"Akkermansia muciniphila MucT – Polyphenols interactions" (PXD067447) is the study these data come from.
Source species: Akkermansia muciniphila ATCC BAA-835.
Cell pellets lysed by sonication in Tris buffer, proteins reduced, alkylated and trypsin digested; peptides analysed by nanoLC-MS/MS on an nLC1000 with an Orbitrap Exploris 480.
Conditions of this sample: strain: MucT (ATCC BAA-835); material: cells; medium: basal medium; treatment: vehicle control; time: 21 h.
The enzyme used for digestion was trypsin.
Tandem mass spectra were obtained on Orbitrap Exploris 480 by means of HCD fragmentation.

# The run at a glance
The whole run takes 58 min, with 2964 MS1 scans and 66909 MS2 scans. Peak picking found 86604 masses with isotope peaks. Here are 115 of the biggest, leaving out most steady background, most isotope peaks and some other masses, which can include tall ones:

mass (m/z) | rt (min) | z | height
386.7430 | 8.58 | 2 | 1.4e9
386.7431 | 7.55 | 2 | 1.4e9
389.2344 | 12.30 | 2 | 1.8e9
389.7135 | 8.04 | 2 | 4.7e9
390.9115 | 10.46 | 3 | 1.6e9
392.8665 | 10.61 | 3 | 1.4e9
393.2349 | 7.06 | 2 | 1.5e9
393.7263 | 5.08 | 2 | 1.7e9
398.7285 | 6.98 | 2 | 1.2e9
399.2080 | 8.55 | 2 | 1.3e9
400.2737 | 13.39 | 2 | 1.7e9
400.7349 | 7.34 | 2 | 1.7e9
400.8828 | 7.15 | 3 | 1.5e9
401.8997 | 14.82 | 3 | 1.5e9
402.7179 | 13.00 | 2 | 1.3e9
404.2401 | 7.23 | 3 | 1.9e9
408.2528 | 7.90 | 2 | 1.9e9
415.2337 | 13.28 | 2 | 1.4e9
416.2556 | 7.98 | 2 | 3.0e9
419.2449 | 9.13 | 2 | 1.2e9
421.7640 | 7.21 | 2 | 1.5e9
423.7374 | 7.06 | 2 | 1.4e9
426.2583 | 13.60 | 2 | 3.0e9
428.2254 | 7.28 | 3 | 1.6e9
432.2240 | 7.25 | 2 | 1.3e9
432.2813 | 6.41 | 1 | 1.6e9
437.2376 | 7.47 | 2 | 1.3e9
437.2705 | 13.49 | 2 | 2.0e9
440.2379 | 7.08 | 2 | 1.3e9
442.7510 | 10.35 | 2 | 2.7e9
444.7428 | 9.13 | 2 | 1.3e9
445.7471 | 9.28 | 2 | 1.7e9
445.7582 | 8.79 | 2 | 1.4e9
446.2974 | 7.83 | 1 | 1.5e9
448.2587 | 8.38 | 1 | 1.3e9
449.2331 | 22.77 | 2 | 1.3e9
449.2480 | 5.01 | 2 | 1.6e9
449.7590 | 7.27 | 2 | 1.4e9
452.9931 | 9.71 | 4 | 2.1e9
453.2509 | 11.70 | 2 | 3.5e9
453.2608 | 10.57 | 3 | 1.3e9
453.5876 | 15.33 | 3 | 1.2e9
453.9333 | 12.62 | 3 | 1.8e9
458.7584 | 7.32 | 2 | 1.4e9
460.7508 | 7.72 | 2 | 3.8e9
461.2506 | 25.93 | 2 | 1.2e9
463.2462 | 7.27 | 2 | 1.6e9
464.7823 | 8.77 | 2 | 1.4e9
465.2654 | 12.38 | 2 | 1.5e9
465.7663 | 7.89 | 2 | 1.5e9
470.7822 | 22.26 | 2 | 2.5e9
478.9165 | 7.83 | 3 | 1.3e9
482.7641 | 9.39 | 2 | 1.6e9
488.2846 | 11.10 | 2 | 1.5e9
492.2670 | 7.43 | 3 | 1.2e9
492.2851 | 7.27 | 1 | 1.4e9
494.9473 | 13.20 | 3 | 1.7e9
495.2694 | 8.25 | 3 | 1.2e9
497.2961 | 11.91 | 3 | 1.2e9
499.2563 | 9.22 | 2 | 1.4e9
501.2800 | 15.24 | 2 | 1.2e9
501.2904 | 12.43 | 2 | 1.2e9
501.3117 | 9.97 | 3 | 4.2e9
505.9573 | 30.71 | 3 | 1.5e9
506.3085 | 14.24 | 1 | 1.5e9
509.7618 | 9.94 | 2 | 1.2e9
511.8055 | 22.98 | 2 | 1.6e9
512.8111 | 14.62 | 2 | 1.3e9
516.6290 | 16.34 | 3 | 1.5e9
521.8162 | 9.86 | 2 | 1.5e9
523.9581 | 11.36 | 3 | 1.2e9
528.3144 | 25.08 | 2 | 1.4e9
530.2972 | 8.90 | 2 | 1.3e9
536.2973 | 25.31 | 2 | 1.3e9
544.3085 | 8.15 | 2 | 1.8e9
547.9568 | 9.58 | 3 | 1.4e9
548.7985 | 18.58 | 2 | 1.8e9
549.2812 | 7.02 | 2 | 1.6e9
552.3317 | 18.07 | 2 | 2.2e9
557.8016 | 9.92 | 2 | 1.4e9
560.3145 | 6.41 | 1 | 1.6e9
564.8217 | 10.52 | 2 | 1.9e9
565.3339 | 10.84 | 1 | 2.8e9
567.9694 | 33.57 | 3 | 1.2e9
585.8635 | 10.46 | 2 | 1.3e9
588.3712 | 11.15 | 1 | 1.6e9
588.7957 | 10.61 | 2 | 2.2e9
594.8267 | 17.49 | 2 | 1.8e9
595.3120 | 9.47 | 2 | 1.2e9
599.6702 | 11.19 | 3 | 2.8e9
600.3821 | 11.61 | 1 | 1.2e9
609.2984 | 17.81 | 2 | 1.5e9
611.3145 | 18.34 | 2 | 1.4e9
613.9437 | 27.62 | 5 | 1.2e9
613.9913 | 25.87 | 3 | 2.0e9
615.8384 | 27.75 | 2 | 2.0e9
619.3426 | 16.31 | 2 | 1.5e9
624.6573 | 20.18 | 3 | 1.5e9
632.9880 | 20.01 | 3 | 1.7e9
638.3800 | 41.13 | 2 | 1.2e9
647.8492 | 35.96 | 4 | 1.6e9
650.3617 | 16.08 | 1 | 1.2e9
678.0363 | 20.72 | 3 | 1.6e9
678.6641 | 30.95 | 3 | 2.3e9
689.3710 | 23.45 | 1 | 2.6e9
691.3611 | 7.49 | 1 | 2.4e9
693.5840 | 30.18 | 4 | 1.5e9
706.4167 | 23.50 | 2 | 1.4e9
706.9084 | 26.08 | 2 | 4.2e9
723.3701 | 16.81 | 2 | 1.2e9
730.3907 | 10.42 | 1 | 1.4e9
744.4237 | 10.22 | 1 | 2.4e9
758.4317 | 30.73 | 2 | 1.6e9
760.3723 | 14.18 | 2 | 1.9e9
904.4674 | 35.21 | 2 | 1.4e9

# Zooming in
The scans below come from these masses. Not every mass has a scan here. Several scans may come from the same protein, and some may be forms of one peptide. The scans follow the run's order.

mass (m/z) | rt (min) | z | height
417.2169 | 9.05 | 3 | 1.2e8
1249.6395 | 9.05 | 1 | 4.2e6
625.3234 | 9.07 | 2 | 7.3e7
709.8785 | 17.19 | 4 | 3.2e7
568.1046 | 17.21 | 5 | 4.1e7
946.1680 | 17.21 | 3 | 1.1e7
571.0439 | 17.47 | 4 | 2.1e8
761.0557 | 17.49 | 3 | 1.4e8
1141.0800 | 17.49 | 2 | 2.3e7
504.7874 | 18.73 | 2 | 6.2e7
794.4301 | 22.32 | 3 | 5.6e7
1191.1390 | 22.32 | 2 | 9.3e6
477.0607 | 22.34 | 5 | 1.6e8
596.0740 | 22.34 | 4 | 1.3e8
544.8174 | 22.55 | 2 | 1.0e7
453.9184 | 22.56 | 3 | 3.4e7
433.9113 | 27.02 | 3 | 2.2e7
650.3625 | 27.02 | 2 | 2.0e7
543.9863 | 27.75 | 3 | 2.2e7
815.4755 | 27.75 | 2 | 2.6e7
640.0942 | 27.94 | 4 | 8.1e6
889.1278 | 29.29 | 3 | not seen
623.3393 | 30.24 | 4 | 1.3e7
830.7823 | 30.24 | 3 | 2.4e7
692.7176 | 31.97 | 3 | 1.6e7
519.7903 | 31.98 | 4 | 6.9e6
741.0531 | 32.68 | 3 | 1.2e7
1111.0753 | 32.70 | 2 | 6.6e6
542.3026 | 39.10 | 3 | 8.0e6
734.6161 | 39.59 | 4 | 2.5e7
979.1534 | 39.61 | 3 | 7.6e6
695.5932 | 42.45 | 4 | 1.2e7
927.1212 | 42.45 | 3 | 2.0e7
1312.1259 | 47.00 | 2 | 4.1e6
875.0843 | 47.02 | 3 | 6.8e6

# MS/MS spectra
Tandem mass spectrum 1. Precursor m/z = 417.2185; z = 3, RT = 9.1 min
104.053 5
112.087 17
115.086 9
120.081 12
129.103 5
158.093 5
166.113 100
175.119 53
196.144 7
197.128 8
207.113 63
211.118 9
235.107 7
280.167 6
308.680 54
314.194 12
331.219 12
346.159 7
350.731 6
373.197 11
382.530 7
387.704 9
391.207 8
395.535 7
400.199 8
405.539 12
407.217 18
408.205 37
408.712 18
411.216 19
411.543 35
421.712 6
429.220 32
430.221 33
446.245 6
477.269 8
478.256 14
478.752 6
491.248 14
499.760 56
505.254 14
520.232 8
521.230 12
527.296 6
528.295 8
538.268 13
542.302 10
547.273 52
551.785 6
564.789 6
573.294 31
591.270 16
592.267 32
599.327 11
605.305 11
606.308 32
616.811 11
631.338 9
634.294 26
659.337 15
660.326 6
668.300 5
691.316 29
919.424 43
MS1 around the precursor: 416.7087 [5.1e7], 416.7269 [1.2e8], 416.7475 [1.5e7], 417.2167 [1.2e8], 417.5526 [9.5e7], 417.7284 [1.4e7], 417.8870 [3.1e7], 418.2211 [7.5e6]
Labelled peaks: {"175.119": "y1 +R", "331.219": "y2 +R", "166.113": "y2++", "446.245": "y3 +D", "280.167": "y4++ +I", "308.680": "y5++ +G", "373.197": "y6++ +E", "430.221": "y7++ +N", "235.107": "b2 +SF", "391.207": "b3 +R", "505.254": "b4 +N", "634.294": "b5 +E", "691.316": "b6 +G", "346.159": "b6++", "919.424": "b8 +ID", "538.268": "b9++ +R", "158.093": "y1-NH3", "314.194": "y2-NH3", "429.220": "y3-NH3", "542.302": "y4-NH3", "599.327": "y5-NH3", "421.712": "y7-NH3++", "499.760": "y8-NH3++", "573.294": "y9-NH3++", "207.113": "a2", "411.216": "precursor-H2O+++", "411.543": "precursor-NH3+++", "112.087": "imm R-NH3", "120.081": "imm F"}
Possible peptides:
  SFRNEGIDRR (firm, 99%)
Source protein: Lysine--tRNA ligase (lysS, B2UQ97)

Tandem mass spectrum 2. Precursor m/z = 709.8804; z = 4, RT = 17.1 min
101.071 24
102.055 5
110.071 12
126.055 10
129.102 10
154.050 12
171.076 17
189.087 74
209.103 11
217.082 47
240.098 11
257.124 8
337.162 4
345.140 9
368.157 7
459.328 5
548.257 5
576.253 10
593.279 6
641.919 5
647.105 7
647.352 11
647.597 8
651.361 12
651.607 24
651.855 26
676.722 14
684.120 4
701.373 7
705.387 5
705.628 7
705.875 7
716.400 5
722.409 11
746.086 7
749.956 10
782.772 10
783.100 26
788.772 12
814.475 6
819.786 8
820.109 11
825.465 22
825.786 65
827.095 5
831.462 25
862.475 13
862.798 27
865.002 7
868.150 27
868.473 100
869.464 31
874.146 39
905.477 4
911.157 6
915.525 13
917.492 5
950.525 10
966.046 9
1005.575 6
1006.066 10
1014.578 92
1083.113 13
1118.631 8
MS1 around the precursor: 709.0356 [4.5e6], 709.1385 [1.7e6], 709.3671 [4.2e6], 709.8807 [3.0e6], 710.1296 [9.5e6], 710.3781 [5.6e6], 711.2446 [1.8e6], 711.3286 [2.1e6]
Labelled peaks: {"459.328": "y4", "641.919": "y11++", "749.956": "y13++ +SE", "814.475": "y14++ +E", "865.002": "y15++ +T", "915.525": "y16++ +T", "966.046": "y17++ +T", "1014.578": "y18++ +P", "676.722": "y18+++", "1083.113": "y19++ +H", "722.409": "y19+++", "1118.631": "y20++ +A", "746.086": "y20+++", "788.772": "y21+++ +Q", "831.462": "y22+++ +Q", "874.146": "y23+++ +Q", "217.082": "b2 +SE", "345.140": "b3 +Q", "129.102": "y1-H2O", "1005.575": "y18-H2O++", "1006.066": "y18-NH3++", "189.087": "a2", "705.628": "precursor-NH3++++", "209.103": "AH internal", "257.124": "QQ internal", "337.162": "QAH internal", "101.071": "imm Q", "102.055": "imm E", "110.071": "imm H", "705.875": "precursor-NH3++++ iso1"}
Possible peptides:
  SEQQQAHPTTTESELIAVRRDKLAK (firm, 99%)
Source protein: Lysine--tRNA ligase (lysS, B2UQ97)

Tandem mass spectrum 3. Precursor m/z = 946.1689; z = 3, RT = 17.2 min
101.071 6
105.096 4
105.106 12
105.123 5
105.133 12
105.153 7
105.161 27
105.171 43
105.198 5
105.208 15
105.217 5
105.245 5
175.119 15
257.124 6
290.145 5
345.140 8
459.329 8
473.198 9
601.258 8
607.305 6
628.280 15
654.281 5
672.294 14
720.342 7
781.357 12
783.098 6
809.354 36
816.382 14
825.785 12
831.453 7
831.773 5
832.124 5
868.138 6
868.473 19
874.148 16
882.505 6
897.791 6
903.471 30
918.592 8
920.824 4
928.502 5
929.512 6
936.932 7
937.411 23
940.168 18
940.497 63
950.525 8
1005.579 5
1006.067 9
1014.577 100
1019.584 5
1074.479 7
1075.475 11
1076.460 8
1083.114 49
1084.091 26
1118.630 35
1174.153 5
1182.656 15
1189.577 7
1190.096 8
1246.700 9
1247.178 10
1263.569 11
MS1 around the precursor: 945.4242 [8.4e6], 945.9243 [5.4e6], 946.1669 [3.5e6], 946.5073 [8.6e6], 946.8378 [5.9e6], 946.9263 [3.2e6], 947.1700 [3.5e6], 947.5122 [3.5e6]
Same neutral mass as scan 2, in a different charge state and at about the same time. The peaks in common include scan 2's b3, y4, y18++, y19++, y20++, y22+++ and y23+++.
Labelled peaks: {"459.329": "y4", "1014.577": "y18++", "1083.114": "y19++ +H", "1118.630": "y20++ +A", "1182.656": "y21++ +Q", "1246.700": "y22++ +Q", "831.453": "y22+++", "874.148": "y23+++ +Q", "345.140": "b3 +SEQ", "473.198": "b4 +Q", "601.258": "b5 +Q", "672.294": "b6 +A", "809.354": "b7 +H", "1189.577": "b21++", "1005.579": "y18-H2O++", "1006.067": "y18-NH3++", "1174.153": "y21-NH3++", "654.281": "b6-H2O", "781.357": "a7", "940.168": "precursor-H2O+++", "940.497": "precursor-NH3+++", "257.124": "QQ internal", "101.071": "imm Q"}
Possible peptides:
  SEQQQAHPTTTESELIAVRRDKLAK (good, 90%)
Source protein: Lysine--tRNA ligase (lysS, B2UQ97)

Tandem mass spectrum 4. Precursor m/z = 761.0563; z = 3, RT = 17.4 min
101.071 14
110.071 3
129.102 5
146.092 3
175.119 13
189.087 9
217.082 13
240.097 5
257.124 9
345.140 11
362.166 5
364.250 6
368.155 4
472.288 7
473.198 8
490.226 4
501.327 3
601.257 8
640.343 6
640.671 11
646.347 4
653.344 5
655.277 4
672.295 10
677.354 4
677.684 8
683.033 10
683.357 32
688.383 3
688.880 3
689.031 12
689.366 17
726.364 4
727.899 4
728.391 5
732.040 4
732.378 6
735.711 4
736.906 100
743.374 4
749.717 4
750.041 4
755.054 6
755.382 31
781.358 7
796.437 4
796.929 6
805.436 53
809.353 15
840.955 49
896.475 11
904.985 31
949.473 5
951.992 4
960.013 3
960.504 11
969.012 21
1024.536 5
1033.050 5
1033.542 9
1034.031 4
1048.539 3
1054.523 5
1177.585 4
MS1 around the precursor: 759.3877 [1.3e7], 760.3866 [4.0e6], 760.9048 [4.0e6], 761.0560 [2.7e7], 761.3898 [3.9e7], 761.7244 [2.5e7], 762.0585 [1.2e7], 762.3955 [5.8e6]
Against scan 3, this peptide measures about 555.34 Da lighter. The peaks in common include that scan's b3, b4, b5, b6 and b7. Moved by the same mass, divided by the ion's charge: scan 3's y18++ to 736.906 (y13++ here), y19++ to 805.436 (y14++ here), y20++ to 840.955 (y15++ here), y21++ to 904.985 (y16++ here), y22++ to 969.012 (y17++ here).
Labelled peaks: {"175.119": "y1 +R", "501.327": "y4 +AVR", "364.250": "y6++ +LI", "472.288": "y8++ +SE", "688.383": "y12++", "736.906": "y13++ +P", "805.436": "y14++ +H", "840.955": "y15++ +A", "904.985": "y16++ +Q", "969.012": "y17++ +Q", "646.347": "y17+++", "1033.050": "y18++ +Q", "689.031": "y18+++", "732.040": "y19+++ +E", "217.082": "b2 +SE", "345.140": "b3 +Q", "473.198": "b4 +Q", "601.257": "b5 +Q", "672.295": "b6 +A", "809.353": "b7 +H", "727.899": "y13-H2O++", "728.391": "y13-NH3++", "796.437": "y14-H2O++", "796.929": "y14-NH3++", "896.475": "y16-NH3++", "960.013": "y17-H2O++", "960.504": "y17-NH3++", "1024.536": "y18-NH3++", "189.087": "a2", "781.358": "a7", "755.054": "precursor-H2O+++", "755.382": "precursor-NH3+++", "257.124": "QQ internal", "101.071": "imm Q", "110.071": "imm H", "688.880": "y12++ iso1", "689.366": "y18+++ iso1", "732.378": "y19+++ iso1"}
Possible peptides:
  SEQQQAHPTTTESELIAVRR (firm, 99%)
Source protein: Lysine--tRNA ligase (lysS, B2UQ97)

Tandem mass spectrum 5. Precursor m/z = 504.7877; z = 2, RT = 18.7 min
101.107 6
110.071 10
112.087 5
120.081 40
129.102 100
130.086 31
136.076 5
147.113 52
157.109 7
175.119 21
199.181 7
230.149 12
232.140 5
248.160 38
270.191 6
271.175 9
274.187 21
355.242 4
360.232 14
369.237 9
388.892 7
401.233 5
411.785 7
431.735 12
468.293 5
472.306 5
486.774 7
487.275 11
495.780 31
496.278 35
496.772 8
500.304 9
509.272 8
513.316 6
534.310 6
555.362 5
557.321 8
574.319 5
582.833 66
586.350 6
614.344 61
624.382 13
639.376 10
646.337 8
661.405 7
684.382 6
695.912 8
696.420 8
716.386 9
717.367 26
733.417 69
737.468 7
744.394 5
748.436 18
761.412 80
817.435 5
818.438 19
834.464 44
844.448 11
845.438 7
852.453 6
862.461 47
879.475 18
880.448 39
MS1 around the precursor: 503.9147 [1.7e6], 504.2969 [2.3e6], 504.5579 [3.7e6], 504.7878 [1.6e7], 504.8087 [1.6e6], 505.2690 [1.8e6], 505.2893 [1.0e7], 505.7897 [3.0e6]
Labelled peaks: {"147.113": "y1 +K", "248.160": "y2 +T", "509.272": "y5 +GGF", "270.191": "b2 +RL", "401.233": "b3 +M", "500.304": "b4 +V", "557.321": "b5 +G", "614.344": "b6 +G", "761.412": "b7 +F", "862.461": "b8 +T", "431.735": "b8++", "129.102": "y1-H2O", "130.086": "y1-NH3", "230.149": "y2-H2O", "844.448": "b8-H2O", "845.438": "b8-NH3", "472.306": "a4", "586.350": "a6", "733.417": "a7", "834.464": "a8", "495.780": "precursor-H2O++", "496.278": "precursor-NH3++", "101.107": "imm K", "112.087": "imm R-NH3", "120.081": "imm F"}
Possible peptides:
  RLMVGGFTK (firm, 99%)
Source protein: Lysine--tRNA ligase (lysS, B2UQ97)

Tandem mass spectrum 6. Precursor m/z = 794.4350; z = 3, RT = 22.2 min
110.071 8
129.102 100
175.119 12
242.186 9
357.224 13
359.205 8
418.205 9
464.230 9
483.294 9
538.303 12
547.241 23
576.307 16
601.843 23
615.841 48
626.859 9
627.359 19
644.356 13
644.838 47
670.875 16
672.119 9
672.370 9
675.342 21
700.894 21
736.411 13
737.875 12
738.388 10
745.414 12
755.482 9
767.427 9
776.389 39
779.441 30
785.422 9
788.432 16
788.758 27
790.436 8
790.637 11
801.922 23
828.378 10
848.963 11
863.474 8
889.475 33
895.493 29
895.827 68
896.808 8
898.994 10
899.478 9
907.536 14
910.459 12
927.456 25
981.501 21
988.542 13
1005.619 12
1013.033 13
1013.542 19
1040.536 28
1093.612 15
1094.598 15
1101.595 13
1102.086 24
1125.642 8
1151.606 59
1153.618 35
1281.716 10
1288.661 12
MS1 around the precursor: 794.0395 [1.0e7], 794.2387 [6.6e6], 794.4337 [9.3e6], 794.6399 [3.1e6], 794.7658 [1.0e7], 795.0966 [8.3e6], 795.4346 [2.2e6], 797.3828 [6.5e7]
Labelled peaks: {"175.119": "y1 +R", "538.303": "y4 +VTY", "910.459": "y7 +DKE", "981.501": "y8 +A", "1151.606": "y10 +GL", "576.307": "y10++", "1288.661": "y11 +H", "644.838": "y11++", "737.875": "y12++ +W", "801.922": "y13++ +K", "1013.033": "y17++", "357.224": "b3 +SLR", "779.441": "b7", "907.536": "b8 +K", "1093.612": "b9 +W", "615.841": "b10++ +H", "644.356": "b11++ +G", "700.894": "b12++ +L", "736.411": "b13++ +A", "848.963": "b15-H2O++", "1013.542": "b18-H2O++", "788.432": "precursor-H2O+++", "788.758": "precursor-NH3+++", "110.071": "imm H"}
Possible peptides:
  SLRPLPDKWHGLADKEVTYR (good, 90%)
Source protein: Lysine--tRNA ligase (lysS, B2UQ97)

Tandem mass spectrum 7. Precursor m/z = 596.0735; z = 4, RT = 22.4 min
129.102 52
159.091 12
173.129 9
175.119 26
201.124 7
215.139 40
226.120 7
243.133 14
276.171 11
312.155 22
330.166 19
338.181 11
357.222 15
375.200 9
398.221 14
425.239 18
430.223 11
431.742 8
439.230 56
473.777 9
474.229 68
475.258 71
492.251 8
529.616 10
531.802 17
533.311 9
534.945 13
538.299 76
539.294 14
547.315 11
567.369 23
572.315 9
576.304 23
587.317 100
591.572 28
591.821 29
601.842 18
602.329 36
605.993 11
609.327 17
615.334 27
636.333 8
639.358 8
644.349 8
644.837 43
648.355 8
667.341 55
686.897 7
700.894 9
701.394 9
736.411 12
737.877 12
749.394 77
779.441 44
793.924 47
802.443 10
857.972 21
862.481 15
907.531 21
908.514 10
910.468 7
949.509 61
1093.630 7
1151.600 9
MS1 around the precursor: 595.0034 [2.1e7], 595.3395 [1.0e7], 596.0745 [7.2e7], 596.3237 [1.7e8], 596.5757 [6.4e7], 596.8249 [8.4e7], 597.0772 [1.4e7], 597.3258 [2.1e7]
Same neutral mass as scan 6, at another charge and at about the same time. The peaks in common include that scan's b13++, y1, y4, y7, y10, y10++, y11++ and y12++.
Labelled peaks: {"175.119": "y1 +R", "338.181": "y2 +Y", "439.230": "y3 +T", "538.299": "y4 +V", "667.341": "y5 +E", "398.221": "y6++ +K", "910.468": "y7 +D", "1151.600": "y10 +GLA", "576.304": "y10++", "644.837": "y11++ +H", "430.223": "y11+++", "737.877": "y12++ +W", "492.251": "y12+++", "534.945": "y13+++ +K", "201.124": "b2 +SL", "357.222": "b3 +R", "567.369": "b5 +PL", "779.441": "b7 +PD", "907.531": "b8 +K", "1093.630": "b9 +W", "547.315": "b9++", "644.349": "b11++ +HG", "700.894": "b12++ +L", "736.411": "b13++ +A", "793.924": "b14++ +D", "529.616": "b14+++", "857.972": "b15++ +K", "572.315": "b15+++", "615.334": "b16+++ +E", "648.355": "b17+++ +V", "636.333": "y11-NH3++", "173.129": "a2", "591.572": "precursor-H2O++++", "591.821": "precursor-NH3++++", "159.091": "imm W", "701.394": "b12++ iso1"}
Possible peptides:
  SLRPLPDKWHGLADKEVTYR (firm, 99%)
Source protein: Lysine--tRNA ligase (lysS, B2UQ97)
Likely also present: EISIFKPSDR, charge 2, m/z 596.32; its peaks: b2 243.133, b3 330.166, y4 474.229, y5 602.329, y6 749.394, y7 862.481, y8 949.509

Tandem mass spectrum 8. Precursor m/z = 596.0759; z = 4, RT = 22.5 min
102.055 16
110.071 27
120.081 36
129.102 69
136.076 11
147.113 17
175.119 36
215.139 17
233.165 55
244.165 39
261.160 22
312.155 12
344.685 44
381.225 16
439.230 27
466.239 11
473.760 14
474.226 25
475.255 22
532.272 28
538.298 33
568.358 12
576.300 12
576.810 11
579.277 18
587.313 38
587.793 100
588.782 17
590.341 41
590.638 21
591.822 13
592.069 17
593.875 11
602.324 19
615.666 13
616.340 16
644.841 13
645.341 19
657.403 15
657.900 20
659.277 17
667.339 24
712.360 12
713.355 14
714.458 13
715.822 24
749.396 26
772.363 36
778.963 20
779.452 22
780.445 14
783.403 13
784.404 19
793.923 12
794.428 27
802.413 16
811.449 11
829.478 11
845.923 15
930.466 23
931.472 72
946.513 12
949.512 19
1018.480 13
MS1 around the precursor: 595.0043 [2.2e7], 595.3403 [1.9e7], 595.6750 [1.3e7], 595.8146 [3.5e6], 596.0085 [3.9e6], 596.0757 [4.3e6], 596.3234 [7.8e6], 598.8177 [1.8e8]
Same neutral mass as scan 6, at another charge and at about the same time. Shared peaks include scan 6's y1, y4, y10++ and y11++.
Labelled peaks: {"175.119": "y1 +R", "439.230": "y3 +TY", "538.298": "y4 +V", "667.339": "y5 +E", "576.300": "y10++", "644.841": "y11++ +H", "793.923": "b14++", "591.822": "precursor-NH3++++", "794.428": "precursor+++", "102.055": "imm E", "110.071": "imm H", "136.076": "imm Y", "592.069": "precursor-NH3++++ iso1", "645.341": "y11++ iso1"}
Possible peptides:
  SLRPLPDKWHGLADKEVTYR (good, 90%)
Source protein: Lysine--tRNA ligase (lysS, B2UQ97)

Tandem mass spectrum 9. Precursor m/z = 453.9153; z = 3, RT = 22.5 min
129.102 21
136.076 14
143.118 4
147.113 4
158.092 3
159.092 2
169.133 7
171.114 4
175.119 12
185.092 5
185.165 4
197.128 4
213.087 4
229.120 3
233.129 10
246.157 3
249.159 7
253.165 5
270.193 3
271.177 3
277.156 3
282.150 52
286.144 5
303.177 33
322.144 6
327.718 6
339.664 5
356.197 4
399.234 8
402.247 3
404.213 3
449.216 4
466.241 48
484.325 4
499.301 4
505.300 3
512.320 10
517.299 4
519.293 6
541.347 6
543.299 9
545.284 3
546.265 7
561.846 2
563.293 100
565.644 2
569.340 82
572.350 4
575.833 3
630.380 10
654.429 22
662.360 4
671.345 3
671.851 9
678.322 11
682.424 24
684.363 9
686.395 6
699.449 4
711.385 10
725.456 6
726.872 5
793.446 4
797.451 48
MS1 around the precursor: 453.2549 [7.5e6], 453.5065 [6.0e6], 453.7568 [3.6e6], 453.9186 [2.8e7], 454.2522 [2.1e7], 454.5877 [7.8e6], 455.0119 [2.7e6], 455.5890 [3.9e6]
Labelled peaks: {"175.119": "y1 +R", "246.157": "y2 +A", "303.177": "y3 +G", "466.241": "y4 +Y", "563.293": "y5 +P", "282.150": "y5++", "678.322": "y6 +D", "339.664": "y6++", "270.193": "b2 +IR", "399.234": "b3 +E", "512.320": "b4 +L", "569.340": "b5 +G", "682.424": "b6 +I", "797.451": "b7 +D", "158.092": "y1-NH3", "449.216": "y4-NH3", "546.265": "y5-NH3", "253.165": "b2-NH3", "484.325": "a4", "541.347": "a5", "654.429": "a6", "143.118": "LG-CO internal", "171.114": "LG internal", "185.092": "DP-CO internal", "213.087": "DP internal", "229.120": "ID internal", "136.076": "imm Y"}
Possible peptides:
  IRELGIDPYGAR (good, 90%)
Source protein: Lysine--tRNA ligase (lysS, B2UQ97)

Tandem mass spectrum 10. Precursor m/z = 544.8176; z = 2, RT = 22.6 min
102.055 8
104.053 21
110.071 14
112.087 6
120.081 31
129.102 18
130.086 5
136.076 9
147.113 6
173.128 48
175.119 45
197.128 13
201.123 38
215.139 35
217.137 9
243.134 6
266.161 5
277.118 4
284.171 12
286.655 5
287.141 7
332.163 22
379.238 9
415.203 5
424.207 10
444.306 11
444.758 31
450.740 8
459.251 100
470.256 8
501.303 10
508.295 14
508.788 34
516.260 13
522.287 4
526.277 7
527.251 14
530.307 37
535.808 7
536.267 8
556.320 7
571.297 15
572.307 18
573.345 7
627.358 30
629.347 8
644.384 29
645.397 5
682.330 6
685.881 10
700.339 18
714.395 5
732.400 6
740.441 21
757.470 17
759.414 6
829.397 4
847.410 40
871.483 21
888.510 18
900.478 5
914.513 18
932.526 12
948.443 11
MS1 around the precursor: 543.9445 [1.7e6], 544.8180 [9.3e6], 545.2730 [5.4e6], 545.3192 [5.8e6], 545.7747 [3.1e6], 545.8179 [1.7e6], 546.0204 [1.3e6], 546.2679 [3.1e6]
Labelled peaks: {"175.119": "y1 +R", "444.306": "y3 +IR", "573.345": "y4 +E", "644.384": "y5 +A", "757.470": "y6 +I", "379.238": "y6++", "888.510": "y7 +M", "444.758": "y7++", "501.303": "y8++ +L", "201.123": "b2 +SL", "332.163": "b3 +M", "914.513": "b8", "556.320": "y4-NH3", "627.358": "y5-NH3", "740.441": "y6-NH3", "871.483": "y7-NH3", "173.128": "a2", "535.808": "precursor-H2O++", "102.055": "imm E", "104.053": "imm M", "112.087": "imm R-NH3"}
Possible peptides:
  SLMIAEIRR (firm, 99%)
Source protein: Lysine--tRNA ligase (lysS, B2UQ97)

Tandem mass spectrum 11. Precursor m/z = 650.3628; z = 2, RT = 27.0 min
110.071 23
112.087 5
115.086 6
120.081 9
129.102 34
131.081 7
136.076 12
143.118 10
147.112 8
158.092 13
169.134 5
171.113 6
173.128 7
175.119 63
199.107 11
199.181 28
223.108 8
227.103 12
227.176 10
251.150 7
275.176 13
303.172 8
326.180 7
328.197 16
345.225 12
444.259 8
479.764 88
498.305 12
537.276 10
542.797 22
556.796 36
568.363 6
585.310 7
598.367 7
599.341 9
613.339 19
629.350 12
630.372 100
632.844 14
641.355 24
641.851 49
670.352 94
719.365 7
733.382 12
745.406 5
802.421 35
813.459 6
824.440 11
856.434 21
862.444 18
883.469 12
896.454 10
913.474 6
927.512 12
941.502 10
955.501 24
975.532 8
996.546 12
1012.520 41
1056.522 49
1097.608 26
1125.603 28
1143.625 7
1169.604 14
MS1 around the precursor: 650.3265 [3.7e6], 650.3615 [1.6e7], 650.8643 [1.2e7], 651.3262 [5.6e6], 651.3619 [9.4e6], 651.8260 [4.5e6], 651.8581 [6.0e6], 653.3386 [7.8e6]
Labelled peaks: {"175.119": "y1 +R", "345.225": "y3 +GI", "630.372": "y5 +WV", "745.406": "y6 +D", "802.421": "y7 +G", "479.764": "y8++ +R", "537.276": "y9++ +D", "227.176": "b2 +LL", "498.305": "b4 +DR", "670.352": "b6 +GD", "856.434": "b7 +W", "955.501": "b8 +V", "1012.520": "b9 +G", "1125.603": "b10 +I", "158.092": "y1-NH3", "328.197": "y3-NH3", "941.502": "y8-NH3", "1056.522": "y9-NH3", "1169.604": "y10-NH3", "585.310": "y10-NH3++", "199.181": "a2", "927.512": "a8", "1097.608": "a10", "641.355": "precursor-H2O++", "641.851": "precursor-NH3++", "143.118": "GI-CO internal", "171.113": "GI internal", "112.087": "imm R-NH3"}
Possible peptides:
  LLDRGDWVGIR (firm, 99%)
Source protein: Lysine--tRNA ligase (lysS, B2UQ97)

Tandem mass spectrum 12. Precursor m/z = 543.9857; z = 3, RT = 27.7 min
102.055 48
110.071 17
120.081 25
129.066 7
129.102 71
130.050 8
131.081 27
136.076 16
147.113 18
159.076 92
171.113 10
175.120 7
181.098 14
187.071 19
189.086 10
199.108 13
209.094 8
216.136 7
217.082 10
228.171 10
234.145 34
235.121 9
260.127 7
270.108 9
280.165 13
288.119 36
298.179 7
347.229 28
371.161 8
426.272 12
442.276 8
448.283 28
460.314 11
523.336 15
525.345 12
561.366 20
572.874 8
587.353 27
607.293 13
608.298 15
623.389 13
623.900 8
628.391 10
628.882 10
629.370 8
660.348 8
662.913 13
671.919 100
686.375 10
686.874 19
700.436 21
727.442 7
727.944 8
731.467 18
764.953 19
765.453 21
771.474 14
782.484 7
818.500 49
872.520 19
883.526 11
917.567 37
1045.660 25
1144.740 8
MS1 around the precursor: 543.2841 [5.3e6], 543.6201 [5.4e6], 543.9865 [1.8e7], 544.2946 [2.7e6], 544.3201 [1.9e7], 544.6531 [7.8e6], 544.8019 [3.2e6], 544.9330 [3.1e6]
Labelled peaks: {"147.113": "y1 +K", "234.145": "y2 +S", "347.229": "y3 +L", "460.314": "y4 +I", "561.366": "y5 +T", "731.467": "y7 +GL", "818.500": "y8 +S", "917.567": "y9 +V", "1045.660": "y10 +K", "523.336": "y10++", "1144.740": "y11 +V", "572.874": "y11++", "623.389": "y12++ +T", "671.919": "y13++ +P", "448.283": "y13+++", "764.953": "y15++ +GE", "159.076": "b2 +TG", "288.119": "b3 +E", "129.102": "y1-H2O", "216.136": "y2-H2O", "662.913": "y13-H2O++", "727.442": "y14-H2O++", "270.108": "b3-H2O", "131.081": "a2", "260.127": "a3", "171.113": "GL internal", "181.098": "PT-H2O internal", "187.071": "GE internal", "199.108": "PT internal", "228.171": "VK internal", "280.165": "PTV-H2O internal", "298.179": "PTV internal", "426.272": "PTVK internal", "102.055": "imm E", "727.944": "y14-H2O++ iso1", "765.453": "y15++ iso1"}
Possible peptides:
  TGEPTVKVSGLTILSK (firm, 99%)
Source protein: Lysine--tRNA ligase (lysS, B2UQ97)
Likely also present: SETALGLIER, charge 2, m/z 544.80; its peaks: y1 175.120, b2 217.082, y5 587.353, y6 700.436, y7 771.474, y8 872.520

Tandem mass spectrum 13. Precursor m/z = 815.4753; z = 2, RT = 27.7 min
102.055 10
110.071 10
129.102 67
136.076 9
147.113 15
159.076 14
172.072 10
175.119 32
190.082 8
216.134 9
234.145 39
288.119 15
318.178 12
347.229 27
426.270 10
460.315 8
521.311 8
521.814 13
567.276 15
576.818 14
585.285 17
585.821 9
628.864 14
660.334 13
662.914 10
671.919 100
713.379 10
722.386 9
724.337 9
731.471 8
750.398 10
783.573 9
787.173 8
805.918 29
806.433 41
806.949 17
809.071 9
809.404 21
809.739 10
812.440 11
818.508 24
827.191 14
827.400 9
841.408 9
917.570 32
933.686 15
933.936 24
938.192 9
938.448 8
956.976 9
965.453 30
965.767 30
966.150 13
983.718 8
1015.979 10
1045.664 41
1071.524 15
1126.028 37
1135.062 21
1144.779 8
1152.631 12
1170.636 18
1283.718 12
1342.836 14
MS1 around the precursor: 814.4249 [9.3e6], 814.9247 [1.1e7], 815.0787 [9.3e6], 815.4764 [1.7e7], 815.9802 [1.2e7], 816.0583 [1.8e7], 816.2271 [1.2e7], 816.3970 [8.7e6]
The same neutral mass as scan 12, in a different charge state and at about the same time. Shared peaks include that scan's y2, y3, y4, y7, y8, y9, y10 and y13++.
Labelled peaks: {"147.113": "y1 +K", "234.145": "y2 +S", "347.229": "y3 +L", "460.315": "y4 +I", "731.471": "y7 +GLT", "818.508": "y8 +S", "917.570": "y9 +V", "1045.664": "y10 +K", "1342.836": "y13 +PTV", "671.919": "y13++", "159.076": "b2 +TG", "288.119": "b3 +E", "585.285": "b6 +PTV", "713.379": "b7 +K", "812.440": "b8 +V", "1170.636": "b12", "585.821": "b12++", "1283.718": "b13 +I", "129.102": "y1-H2O", "216.134": "y2-H2O", "662.914": "y13-H2O++", "567.276": "b6-H2O", "1152.631": "b12-H2O", "576.818": "b12-H2O++", "426.270": "PTVK internal", "102.055": "imm E"}
Possible peptides:
  TGEPTVKVSGLTILSK (firm, 99%)
Source protein: Lysine--tRNA ligase (lysS, B2UQ97)

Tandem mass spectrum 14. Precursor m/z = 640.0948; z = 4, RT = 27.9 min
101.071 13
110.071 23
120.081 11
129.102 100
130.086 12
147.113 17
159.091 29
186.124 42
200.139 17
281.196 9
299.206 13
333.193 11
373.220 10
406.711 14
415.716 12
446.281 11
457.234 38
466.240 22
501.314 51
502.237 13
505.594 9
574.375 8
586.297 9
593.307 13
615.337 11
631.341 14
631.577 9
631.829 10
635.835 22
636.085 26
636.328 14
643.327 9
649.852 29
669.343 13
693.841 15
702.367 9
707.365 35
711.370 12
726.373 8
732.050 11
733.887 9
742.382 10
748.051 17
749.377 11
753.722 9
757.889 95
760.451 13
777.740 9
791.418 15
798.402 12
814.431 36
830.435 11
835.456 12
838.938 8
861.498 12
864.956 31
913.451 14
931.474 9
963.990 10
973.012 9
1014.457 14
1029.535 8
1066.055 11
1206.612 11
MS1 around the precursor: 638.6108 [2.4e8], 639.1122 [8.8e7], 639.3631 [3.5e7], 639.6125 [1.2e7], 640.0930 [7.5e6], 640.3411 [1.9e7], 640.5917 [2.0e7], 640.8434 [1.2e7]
Labelled peaks: {"147.113": "y1 +K", "333.193": "y2 +W", "446.281": "y3 +L", "574.375": "y4 +K", "760.451": "y5 +W", "861.498": "y6 +T", "1206.612": "y9 +DET", "838.938": "y13++", "963.990": "y15++ +LH", "1066.055": "y17++ +GF", "753.722": "y18+++ +Q", "791.418": "y19+++ +I", "186.124": "b2 +GK", "299.206": "b3 +I", "733.887": "b13++", "798.402": "b14++ +E", "742.382": "b19+++", "129.102": "y1-H2O", "130.086": "y1-NH3", "830.435": "y13-NH3++", "281.196": "b3-H2O", "635.835": "precursor-NH3++++", "101.071": "imm Q", "110.071": "imm H", "120.081": "imm F", "159.091": "imm W", "636.085": "precursor-NH3++++ iso1"}
Possible peptides:
  GKIQGFLHKNEVDETTWKLWK (firm, 99%)
Source protein: Lysine--tRNA ligase (lysS, B2UQ97)

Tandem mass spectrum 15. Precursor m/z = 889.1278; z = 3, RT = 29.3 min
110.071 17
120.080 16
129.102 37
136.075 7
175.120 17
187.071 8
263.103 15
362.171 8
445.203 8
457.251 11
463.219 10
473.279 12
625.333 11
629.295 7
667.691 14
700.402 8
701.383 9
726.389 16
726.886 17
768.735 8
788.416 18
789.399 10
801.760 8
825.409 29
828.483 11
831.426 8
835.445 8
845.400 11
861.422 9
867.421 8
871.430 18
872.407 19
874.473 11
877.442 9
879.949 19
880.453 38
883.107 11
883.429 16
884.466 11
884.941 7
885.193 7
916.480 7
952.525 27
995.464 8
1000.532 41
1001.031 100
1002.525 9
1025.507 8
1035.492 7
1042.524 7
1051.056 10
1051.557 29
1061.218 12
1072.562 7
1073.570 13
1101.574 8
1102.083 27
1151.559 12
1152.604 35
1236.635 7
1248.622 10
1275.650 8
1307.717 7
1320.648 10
Labelled peaks: {"175.120": "y1 +R", "473.279": "y5", "700.402": "y7 +QV", "1072.562": "y10 +EDK", "831.426": "y15++", "916.480": "y17++ +GL", "1000.532": "y19++ +PA", "1051.056": "y20++ +T", "1101.574": "y21++ +T", "263.103": "b2 +FD", "362.171": "b3 +V", "463.219": "b4 +T", "861.422": "b16++", "1042.524": "y20-NH3++", "445.203": "b4-H2O", "872.407": "b9-H2O", "1236.635": "b24-H2O++", "883.107": "precursor-NH3+++", "120.080": "imm F", "1001.031": "y19++ iso1", "1051.557": "y20++ iso1", "1073.570": "y10 iso1", "1102.083": "y21++ iso1"}
Possible peptides:
  FDVTTTPAGLKADFQEDKQVAVAGR via the M+1 peak (firm, 99%)
Source protein: Lysine--tRNA ligase (lysS, B2UQ97)

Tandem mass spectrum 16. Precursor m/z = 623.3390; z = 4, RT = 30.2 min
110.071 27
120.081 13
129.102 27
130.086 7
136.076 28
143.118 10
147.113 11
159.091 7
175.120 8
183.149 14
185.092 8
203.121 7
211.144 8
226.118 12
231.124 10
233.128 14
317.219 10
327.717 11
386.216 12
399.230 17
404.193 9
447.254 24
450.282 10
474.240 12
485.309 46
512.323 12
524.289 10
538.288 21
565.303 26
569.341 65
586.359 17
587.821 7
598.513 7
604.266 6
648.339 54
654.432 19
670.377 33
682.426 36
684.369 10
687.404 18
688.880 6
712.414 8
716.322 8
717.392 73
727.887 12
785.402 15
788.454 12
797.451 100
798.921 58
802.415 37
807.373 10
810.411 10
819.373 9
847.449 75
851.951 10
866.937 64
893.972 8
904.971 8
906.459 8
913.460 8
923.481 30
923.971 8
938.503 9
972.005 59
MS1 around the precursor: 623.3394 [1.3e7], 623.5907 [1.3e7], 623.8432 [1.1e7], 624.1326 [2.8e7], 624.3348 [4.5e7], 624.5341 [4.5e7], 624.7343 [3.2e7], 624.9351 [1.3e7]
Compared with scan 9, the neutral mass is about 1130.60 Da heavier. Recurring here: scan 9's b3, b4, b5, b6 and b7. Moved by the same mass, divided by the ion's charge: that scan's y5++ to 847.449 (y16++ here), y6++ to 904.971 (y17++ here).
Labelled peaks: {"147.113": "y1 +K", "317.219": "y3 +GL", "485.309": "y5 +PA", "586.359": "y6 +T", "687.404": "y7 +T", "788.454": "y8 +T", "688.880": "y13++", "717.392": "y14++ +G", "798.921": "y15++ +Y", "847.449": "y16++ +P", "565.303": "y16+++", "904.971": "y17++ +D", "399.230": "b3 +IRE", "512.323": "b4 +L", "569.341": "b5 +G", "682.426": "b6 +I", "797.451": "b7 +D", "802.415": "b14++", "851.951": "b15++ +V", "129.102": "y1-H2O", "130.086": "y1-NH3", "670.377": "y7-NH3", "386.216": "y8-NH3++", "654.432": "a6", "226.118": "PAG internal", "120.081": "imm F", "136.076": "imm Y"}
Possible peptides:
  IRELGIDPYGARFDVTTTPAGLK (firm, 99%)
Source protein: Lysine--tRNA ligase (lysS, B2UQ97)

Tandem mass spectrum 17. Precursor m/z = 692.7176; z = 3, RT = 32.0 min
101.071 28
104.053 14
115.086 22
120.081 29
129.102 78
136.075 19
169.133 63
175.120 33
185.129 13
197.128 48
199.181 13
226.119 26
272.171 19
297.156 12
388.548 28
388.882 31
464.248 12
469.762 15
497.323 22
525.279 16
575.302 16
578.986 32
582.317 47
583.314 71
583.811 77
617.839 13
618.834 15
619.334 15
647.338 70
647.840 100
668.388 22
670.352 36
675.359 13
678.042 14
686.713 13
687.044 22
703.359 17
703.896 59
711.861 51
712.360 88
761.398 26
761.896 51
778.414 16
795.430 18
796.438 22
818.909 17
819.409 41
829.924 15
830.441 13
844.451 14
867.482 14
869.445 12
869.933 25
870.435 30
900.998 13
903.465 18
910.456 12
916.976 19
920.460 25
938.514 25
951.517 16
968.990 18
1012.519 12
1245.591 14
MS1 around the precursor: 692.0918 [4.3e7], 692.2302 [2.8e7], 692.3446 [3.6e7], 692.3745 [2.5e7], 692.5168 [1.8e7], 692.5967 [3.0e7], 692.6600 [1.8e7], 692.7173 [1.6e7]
Compared with scan 11, this peptide measures about 776.42 Da heavier. Shared peaks include scan 11's b6, b9 and y1.
Labelled peaks: {"175.120": "y1 +R", "795.430": "y7", "703.896": "y12++", "761.398": "y13++ +D", "578.986": "y15+++ +RG", "670.352": "b6", "1012.519": "b9 +WVG", "844.451": "b15++", "900.998": "b16++ +L", "951.517": "b17++ +T", "778.414": "y7-NH3", "916.976": "y16-NH3++", "761.896": "b14-H2O++", "199.181": "a2", "686.713": "precursor-H2O+++", "687.044": "precursor-NH3+++", "120.081": "imm F"}
Possible peptides:
  LLDRGDWVGIRGTTFLTR (good, 90%)
Source protein: Lysine--tRNA ligase (lysS, B2UQ97)

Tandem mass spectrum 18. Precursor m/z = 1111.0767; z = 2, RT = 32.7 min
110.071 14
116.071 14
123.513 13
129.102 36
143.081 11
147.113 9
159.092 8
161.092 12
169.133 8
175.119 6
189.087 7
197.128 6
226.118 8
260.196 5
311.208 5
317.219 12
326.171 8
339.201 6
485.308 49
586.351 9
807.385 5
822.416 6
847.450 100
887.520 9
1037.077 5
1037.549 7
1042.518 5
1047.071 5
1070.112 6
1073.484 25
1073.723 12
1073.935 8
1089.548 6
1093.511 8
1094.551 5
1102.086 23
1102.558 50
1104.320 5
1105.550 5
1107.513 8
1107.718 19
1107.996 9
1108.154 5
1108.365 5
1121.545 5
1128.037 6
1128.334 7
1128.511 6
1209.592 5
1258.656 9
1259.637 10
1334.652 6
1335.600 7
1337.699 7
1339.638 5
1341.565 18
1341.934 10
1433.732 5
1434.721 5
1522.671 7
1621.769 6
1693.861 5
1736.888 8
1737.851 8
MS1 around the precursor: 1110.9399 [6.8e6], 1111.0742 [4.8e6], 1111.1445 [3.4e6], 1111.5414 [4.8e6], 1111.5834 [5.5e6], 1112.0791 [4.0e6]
Relative to scan 16, the neutral mass is about 269.19 Da lighter. Shared peaks include that scan's y1, y3, y5, y6 and y16++.
Labelled peaks: {"147.113": "y1 +K", "260.196": "y2 +L", "317.219": "y3 +G", "485.308": "y5 +PA", "586.351": "y6 +T", "887.520": "y9 +VTT", "847.450": "y16++", "1334.652": "b12", "129.102": "y1-H2O", "1037.549": "y20-H2O++", "1102.086": "precursor-H2O++", "1102.558": "precursor-NH3++", "226.118": "PAG internal", "326.171": "IDP internal", "339.201": "PAGL internal"}
Possible peptides:
  ELGIDPYGARFDVTTTPAGLK (good, 90%)
Source protein: Lysine--tRNA ligase (lysS, B2UQ97)

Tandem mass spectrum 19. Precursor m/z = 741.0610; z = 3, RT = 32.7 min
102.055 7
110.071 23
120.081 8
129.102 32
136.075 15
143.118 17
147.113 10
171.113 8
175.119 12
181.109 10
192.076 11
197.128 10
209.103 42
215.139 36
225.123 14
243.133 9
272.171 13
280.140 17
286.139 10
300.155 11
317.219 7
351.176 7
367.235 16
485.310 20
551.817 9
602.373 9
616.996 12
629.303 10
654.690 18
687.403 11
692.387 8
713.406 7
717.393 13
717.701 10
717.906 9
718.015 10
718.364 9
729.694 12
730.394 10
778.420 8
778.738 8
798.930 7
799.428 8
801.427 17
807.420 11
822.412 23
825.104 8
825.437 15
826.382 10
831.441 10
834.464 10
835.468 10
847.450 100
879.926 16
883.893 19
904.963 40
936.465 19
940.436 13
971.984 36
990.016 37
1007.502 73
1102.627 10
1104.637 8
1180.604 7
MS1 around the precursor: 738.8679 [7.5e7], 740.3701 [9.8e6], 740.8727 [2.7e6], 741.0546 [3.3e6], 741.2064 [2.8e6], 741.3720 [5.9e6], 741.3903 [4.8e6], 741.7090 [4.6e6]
Same neutral mass as scan 18, in a different charge state and at about the same time. The peaks in common include that scan's y1, y3, y5 and y16++.
Labelled peaks: {"147.113": "y1 +K", "317.219": "y3 +GL", "485.310": "y5 +PA", "687.403": "y7 +TT", "717.393": "y14++", "798.930": "y15++ +Y", "847.450": "y16++ +P", "904.963": "y17++ +D", "990.016": "y19++ +GI", "243.133": "b2 +EL", "300.155": "b3 +G", "129.102": "y1-H2O", "225.123": "b2-H2O", "102.055": "a1", "215.139": "a2", "286.139": "GID internal", "120.081": "imm F", "136.075": "imm Y", "799.428": "y15++ iso1"}
Possible peptides:
  ELGIDPYGARFDVTTTPAGLK (good, 90%)
Source protein: Lysine--tRNA ligase (lysS, B2UQ97)

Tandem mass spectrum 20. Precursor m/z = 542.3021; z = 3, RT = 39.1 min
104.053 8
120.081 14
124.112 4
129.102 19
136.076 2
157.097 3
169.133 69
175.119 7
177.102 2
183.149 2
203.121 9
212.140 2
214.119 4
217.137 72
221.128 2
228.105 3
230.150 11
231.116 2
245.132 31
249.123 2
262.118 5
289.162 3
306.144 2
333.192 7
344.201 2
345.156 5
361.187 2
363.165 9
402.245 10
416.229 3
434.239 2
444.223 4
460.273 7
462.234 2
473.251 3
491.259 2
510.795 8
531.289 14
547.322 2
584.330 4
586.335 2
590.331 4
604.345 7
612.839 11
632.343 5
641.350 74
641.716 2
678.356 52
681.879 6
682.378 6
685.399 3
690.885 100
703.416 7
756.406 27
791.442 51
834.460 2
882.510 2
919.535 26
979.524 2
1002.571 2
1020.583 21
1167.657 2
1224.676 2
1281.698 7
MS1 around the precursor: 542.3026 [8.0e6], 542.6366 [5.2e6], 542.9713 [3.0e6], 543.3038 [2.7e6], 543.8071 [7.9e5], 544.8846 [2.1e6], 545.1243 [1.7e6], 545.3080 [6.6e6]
Labelled peaks: {"175.119": "y1 +R", "289.162": "y2 +N", "402.245": "y3 +L", "531.289": "y4 +E", "678.356": "y5 +F", "791.442": "y6 +I", "919.535": "y7 +K", "460.273": "y7++", "1020.583": "y8 +T", "510.795": "y8++", "1167.657": "y9 +F", "584.330": "y9++", "1224.676": "y10 +G", "612.839": "y10++", "1281.698": "y11 +G", "641.350": "y11++", "690.885": "y12++ +V", "756.406": "y13++ +M", "245.132": "b2 +LM", "344.201": "b3 +V", "834.460": "b8", "1002.571": "y8-H2O", "632.343": "y11-H2O++", "681.879": "y12-H2O++", "682.378": "y12-NH3++", "217.137": "a2", "129.102": "VG-CO internal", "157.097": "VG internal", "203.121": "MV-CO internal", "212.140": "TK-H2O internal", "214.119": "VGG internal", "221.128": "FT-CO internal", "230.150": "TK internal", "231.116": "MV internal", "249.123": "FT internal", "262.118": "GGF internal", "306.144": "GFT internal", "345.156": "MVGG internal", "361.187": "VGGF internal", "363.165": "GGFT internal", "434.239": "GFTK internal", "104.053": "imm M", "120.081": "imm F"}
Possible peptides:
  LMVGGFTKIFELNR (firm, 99%)
Source protein: Lysine--tRNA ligase (lysS, B2UQ97)

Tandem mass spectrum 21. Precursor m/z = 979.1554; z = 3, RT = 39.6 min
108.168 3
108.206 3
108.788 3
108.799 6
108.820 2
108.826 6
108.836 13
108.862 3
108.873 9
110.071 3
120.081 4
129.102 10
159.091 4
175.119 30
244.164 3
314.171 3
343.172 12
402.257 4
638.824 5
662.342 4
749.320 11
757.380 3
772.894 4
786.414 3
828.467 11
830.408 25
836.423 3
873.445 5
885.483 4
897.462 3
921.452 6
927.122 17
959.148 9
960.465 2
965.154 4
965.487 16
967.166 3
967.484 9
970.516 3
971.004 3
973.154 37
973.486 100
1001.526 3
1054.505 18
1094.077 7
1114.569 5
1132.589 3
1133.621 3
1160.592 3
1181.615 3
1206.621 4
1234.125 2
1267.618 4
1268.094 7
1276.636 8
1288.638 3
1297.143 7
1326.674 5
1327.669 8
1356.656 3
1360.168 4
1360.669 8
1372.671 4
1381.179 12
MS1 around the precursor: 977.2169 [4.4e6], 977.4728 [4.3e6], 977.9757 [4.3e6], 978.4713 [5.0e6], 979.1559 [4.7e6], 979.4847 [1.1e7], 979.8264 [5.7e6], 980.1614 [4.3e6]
Labelled peaks: {"175.119": "y1 +R", "402.257": "y3 +AR", "828.467": "y7", "1276.636": "y10 +WFD", "638.824": "y10++", "1094.077": "y19++", "1297.143": "y22++ +YQD", "927.122": "y24+++ +AD", "343.172": "b3 +RAD", "749.320": "b6 +YQD", "772.894": "b14++", "830.408": "b15++ +D", "1381.179": "b24++", "1288.638": "y22-NH3++", "1114.569": "b9-NH3", "973.154": "precursor-H2O+++", "973.486": "precursor-NH3+++", "120.081": "imm F", "159.091": "imm W"}
Possible peptides:
  RADYQDLIRGVAGEDWFDISPEARR (good, 90%)
Source protein: Lysine--tRNA ligase (lysS, B2UQ97)

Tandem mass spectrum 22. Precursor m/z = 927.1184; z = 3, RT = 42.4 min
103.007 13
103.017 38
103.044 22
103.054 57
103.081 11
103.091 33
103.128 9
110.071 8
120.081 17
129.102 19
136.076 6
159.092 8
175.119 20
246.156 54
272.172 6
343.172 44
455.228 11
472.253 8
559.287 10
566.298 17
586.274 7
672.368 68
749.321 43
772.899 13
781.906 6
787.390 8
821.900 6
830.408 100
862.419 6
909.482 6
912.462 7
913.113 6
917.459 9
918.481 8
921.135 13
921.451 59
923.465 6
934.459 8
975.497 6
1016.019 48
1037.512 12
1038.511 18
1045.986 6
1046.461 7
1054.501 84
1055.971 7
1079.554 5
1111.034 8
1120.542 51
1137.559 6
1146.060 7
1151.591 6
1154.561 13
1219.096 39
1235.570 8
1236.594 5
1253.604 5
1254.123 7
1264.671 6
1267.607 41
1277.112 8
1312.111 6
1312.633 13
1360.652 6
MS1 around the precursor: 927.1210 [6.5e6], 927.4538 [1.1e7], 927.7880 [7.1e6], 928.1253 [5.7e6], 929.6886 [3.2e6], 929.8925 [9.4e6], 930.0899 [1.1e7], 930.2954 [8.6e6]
Relative to scan 21, this peptide measures about 156.11 Da lighter. The peaks in common include scan 21's b3, b6, b14++, b15++ and y1. Shifted by that mass, divided by the ion's charge: that scan's y7 to 672.368 (y6 here), y10 to 1120.542 (y9 here), y19++ to 1016.019 (y18++ here), y22++ to 1219.096 (y21++ here).
Labelled peaks: {"175.119": "y1 +R", "246.156": "y2 +A", "472.253": "y4 +PE", "559.287": "y5 +S", "672.368": "y6 +I", "787.390": "y7 +D", "934.459": "y8 +F", "1120.542": "y9 +W", "1235.570": "y10 +D", "1016.019": "y18++", "1137.559": "y20++ +QD", "1219.096": "y21++ +Y", "1312.111": "y23++ +AD", "343.172": "b3 +RAD", "749.321": "b6 +YQD", "862.419": "b7 +L", "975.497": "b8 +I", "566.298": "b9++ +R", "772.899": "b14++", "830.408": "b15++ +D", "923.465": "b16++ +W", "1054.501": "b18++ +FD", "1111.034": "b19++ +I", "1154.561": "b20++ +S", "1267.607": "b22++ +PE", "455.228": "y4-NH3", "821.900": "b15-NH3++", "1045.986": "b18-NH3++", "1146.060": "b20-NH3++", "921.451": "precursor-NH3+++", "120.081": "imm F", "136.076": "imm Y", "159.092": "imm W"}
Possible peptides:
  RADYQDLIRGVAGEDWFDISPEAR (firm, 99%)
Source protein: Lysine--tRNA ligase (lysS, B2UQ97)

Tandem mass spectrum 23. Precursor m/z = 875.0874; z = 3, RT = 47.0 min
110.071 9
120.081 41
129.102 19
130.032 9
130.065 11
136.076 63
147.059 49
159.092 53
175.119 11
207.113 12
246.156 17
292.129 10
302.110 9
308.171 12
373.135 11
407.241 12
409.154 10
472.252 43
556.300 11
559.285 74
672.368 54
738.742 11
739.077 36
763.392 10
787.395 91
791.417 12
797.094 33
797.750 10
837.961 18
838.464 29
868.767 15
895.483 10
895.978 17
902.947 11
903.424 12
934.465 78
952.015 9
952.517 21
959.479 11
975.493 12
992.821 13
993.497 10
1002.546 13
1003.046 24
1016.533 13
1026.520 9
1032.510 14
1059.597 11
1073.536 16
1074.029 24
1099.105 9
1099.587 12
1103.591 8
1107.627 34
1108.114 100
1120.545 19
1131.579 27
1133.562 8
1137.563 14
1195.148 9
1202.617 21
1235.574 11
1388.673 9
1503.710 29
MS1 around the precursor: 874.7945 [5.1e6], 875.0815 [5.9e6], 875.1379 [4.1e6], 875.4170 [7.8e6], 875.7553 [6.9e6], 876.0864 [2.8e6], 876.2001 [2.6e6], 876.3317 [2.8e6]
Relative to scan 22, the neutral mass is about 156.09 Da lighter. Shared peaks include that scan's y4, y5, y6, y7, y8, y9, y10 and y20++.
Labelled peaks: {"175.119": "y1 +R", "246.156": "y2 +A", "472.252": "y4 +PE", "559.285": "y5 +S", "672.368": "y6 +I", "787.395": "y7 +D", "934.465": "y8 +F", "1120.545": "y9 +W", "1235.574": "y10 +D", "959.479": "y17++", "1073.536": "y19++ +DL", "1137.563": "y20++ +Q", "975.493": "b8", "1032.510": "b9 +G", "1131.579": "b10 +V", "1202.617": "b11 +A", "1388.673": "b13 +GE", "1503.710": "b14 +D", "1103.591": "a10", "292.129": "YQ internal", "373.135": "AGED internal", "120.081": "imm F", "136.076": "imm Y", "159.092": "imm W", "1074.029": "y19++ iso1"}
Possible peptides:
  ADYQDLIRGVAGEDWFDISPEAR (firm, 99%)
Source protein: Lysine--tRNA ligase (lysS, B2UQ97)

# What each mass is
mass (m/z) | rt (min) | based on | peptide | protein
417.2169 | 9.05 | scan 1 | SFRNEGIDRR | lysS
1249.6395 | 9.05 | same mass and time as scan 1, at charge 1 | SFRNEGIDRR | lysS
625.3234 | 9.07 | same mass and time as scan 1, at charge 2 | SFRNEGIDRR | lysS
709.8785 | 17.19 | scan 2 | SEQQQAHPTTTESELIAVRRDKLAK | lysS
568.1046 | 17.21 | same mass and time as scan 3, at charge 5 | SEQQQAHPTTTESELIAVRRDKLAK | lysS
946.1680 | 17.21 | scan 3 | SEQQQAHPTTTESELIAVRRDKLAK | lysS
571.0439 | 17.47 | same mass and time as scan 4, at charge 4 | SEQQQAHPTTTESELIAVRR | lysS
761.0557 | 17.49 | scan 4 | SEQQQAHPTTTESELIAVRR | lysS
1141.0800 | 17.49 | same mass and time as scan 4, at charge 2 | SEQQQAHPTTTESELIAVRR | lysS
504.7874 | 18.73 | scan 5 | RLMVGGFTK | lysS
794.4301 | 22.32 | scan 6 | SLRPLPDKWHGLADKEVTYR | lysS
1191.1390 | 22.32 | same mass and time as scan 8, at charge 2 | SLRPLPDKWHGLADKEVTYR | lysS
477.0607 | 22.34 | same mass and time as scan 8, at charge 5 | SLRPLPDKWHGLADKEVTYR | lysS
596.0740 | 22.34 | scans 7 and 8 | SLRPLPDKWHGLADKEVTYR | lysS
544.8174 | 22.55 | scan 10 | SLMIAEIRR | lysS
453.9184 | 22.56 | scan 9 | IRELGIDPYGAR | lysS
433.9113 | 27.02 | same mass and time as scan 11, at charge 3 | LLDRGDWVGIR | lysS
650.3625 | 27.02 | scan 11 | LLDRGDWVGIR | lysS
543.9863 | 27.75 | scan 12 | TGEPTVKVSGLTILSK | lysS
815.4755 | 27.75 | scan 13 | TGEPTVKVSGLTILSK | lysS
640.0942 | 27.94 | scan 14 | GKIQGFLHKNEVDETTWKLWK | lysS
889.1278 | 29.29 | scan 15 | FDVTTTPAGLKADFQEDKQVAVAGR via the M+1 peak | lysS
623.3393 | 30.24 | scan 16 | IRELGIDPYGARFDVTTTPAGLK | lysS
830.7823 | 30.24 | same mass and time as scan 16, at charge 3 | IRELGIDPYGARFDVTTTPAGLK | lysS
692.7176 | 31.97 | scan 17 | LLDRGDWVGIRGTTFLTR | lysS
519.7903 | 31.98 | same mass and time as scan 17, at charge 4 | LLDRGDWVGIRGTTFLTR | lysS
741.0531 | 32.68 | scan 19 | ELGIDPYGARFDVTTTPAGLK | lysS
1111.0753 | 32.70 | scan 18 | ELGIDPYGARFDVTTTPAGLK | lysS
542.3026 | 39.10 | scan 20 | LMVGGFTKIFELNR | lysS
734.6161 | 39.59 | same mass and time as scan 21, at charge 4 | RADYQDLIRGVAGEDWFDISPEARR | lysS
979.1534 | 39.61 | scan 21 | RADYQDLIRGVAGEDWFDISPEARR | lysS
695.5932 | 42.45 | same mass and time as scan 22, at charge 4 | RADYQDLIRGVAGEDWFDISPEAR | lysS
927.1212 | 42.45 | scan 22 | RADYQDLIRGVAGEDWFDISPEAR | lysS
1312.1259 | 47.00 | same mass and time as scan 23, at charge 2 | ADYQDLIRGVAGEDWFDISPEAR | lysS
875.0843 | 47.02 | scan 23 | ADYQDLIRGVAGEDWFDISPEAR | lysS

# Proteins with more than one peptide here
- Scans 1, 2, 3, 4, 5, 6, 7, 8, 9, 10, 11, 12, 13, 14, 15, 16, 17, 18, 19, 20, 21, 22 and 23: 18 peptides of Lysine--tRNA ligase (lysS, B2UQ97). These scans cover residues 2-63, 83-157, 177-185, 235-259 and 321-345 of its 493 residues.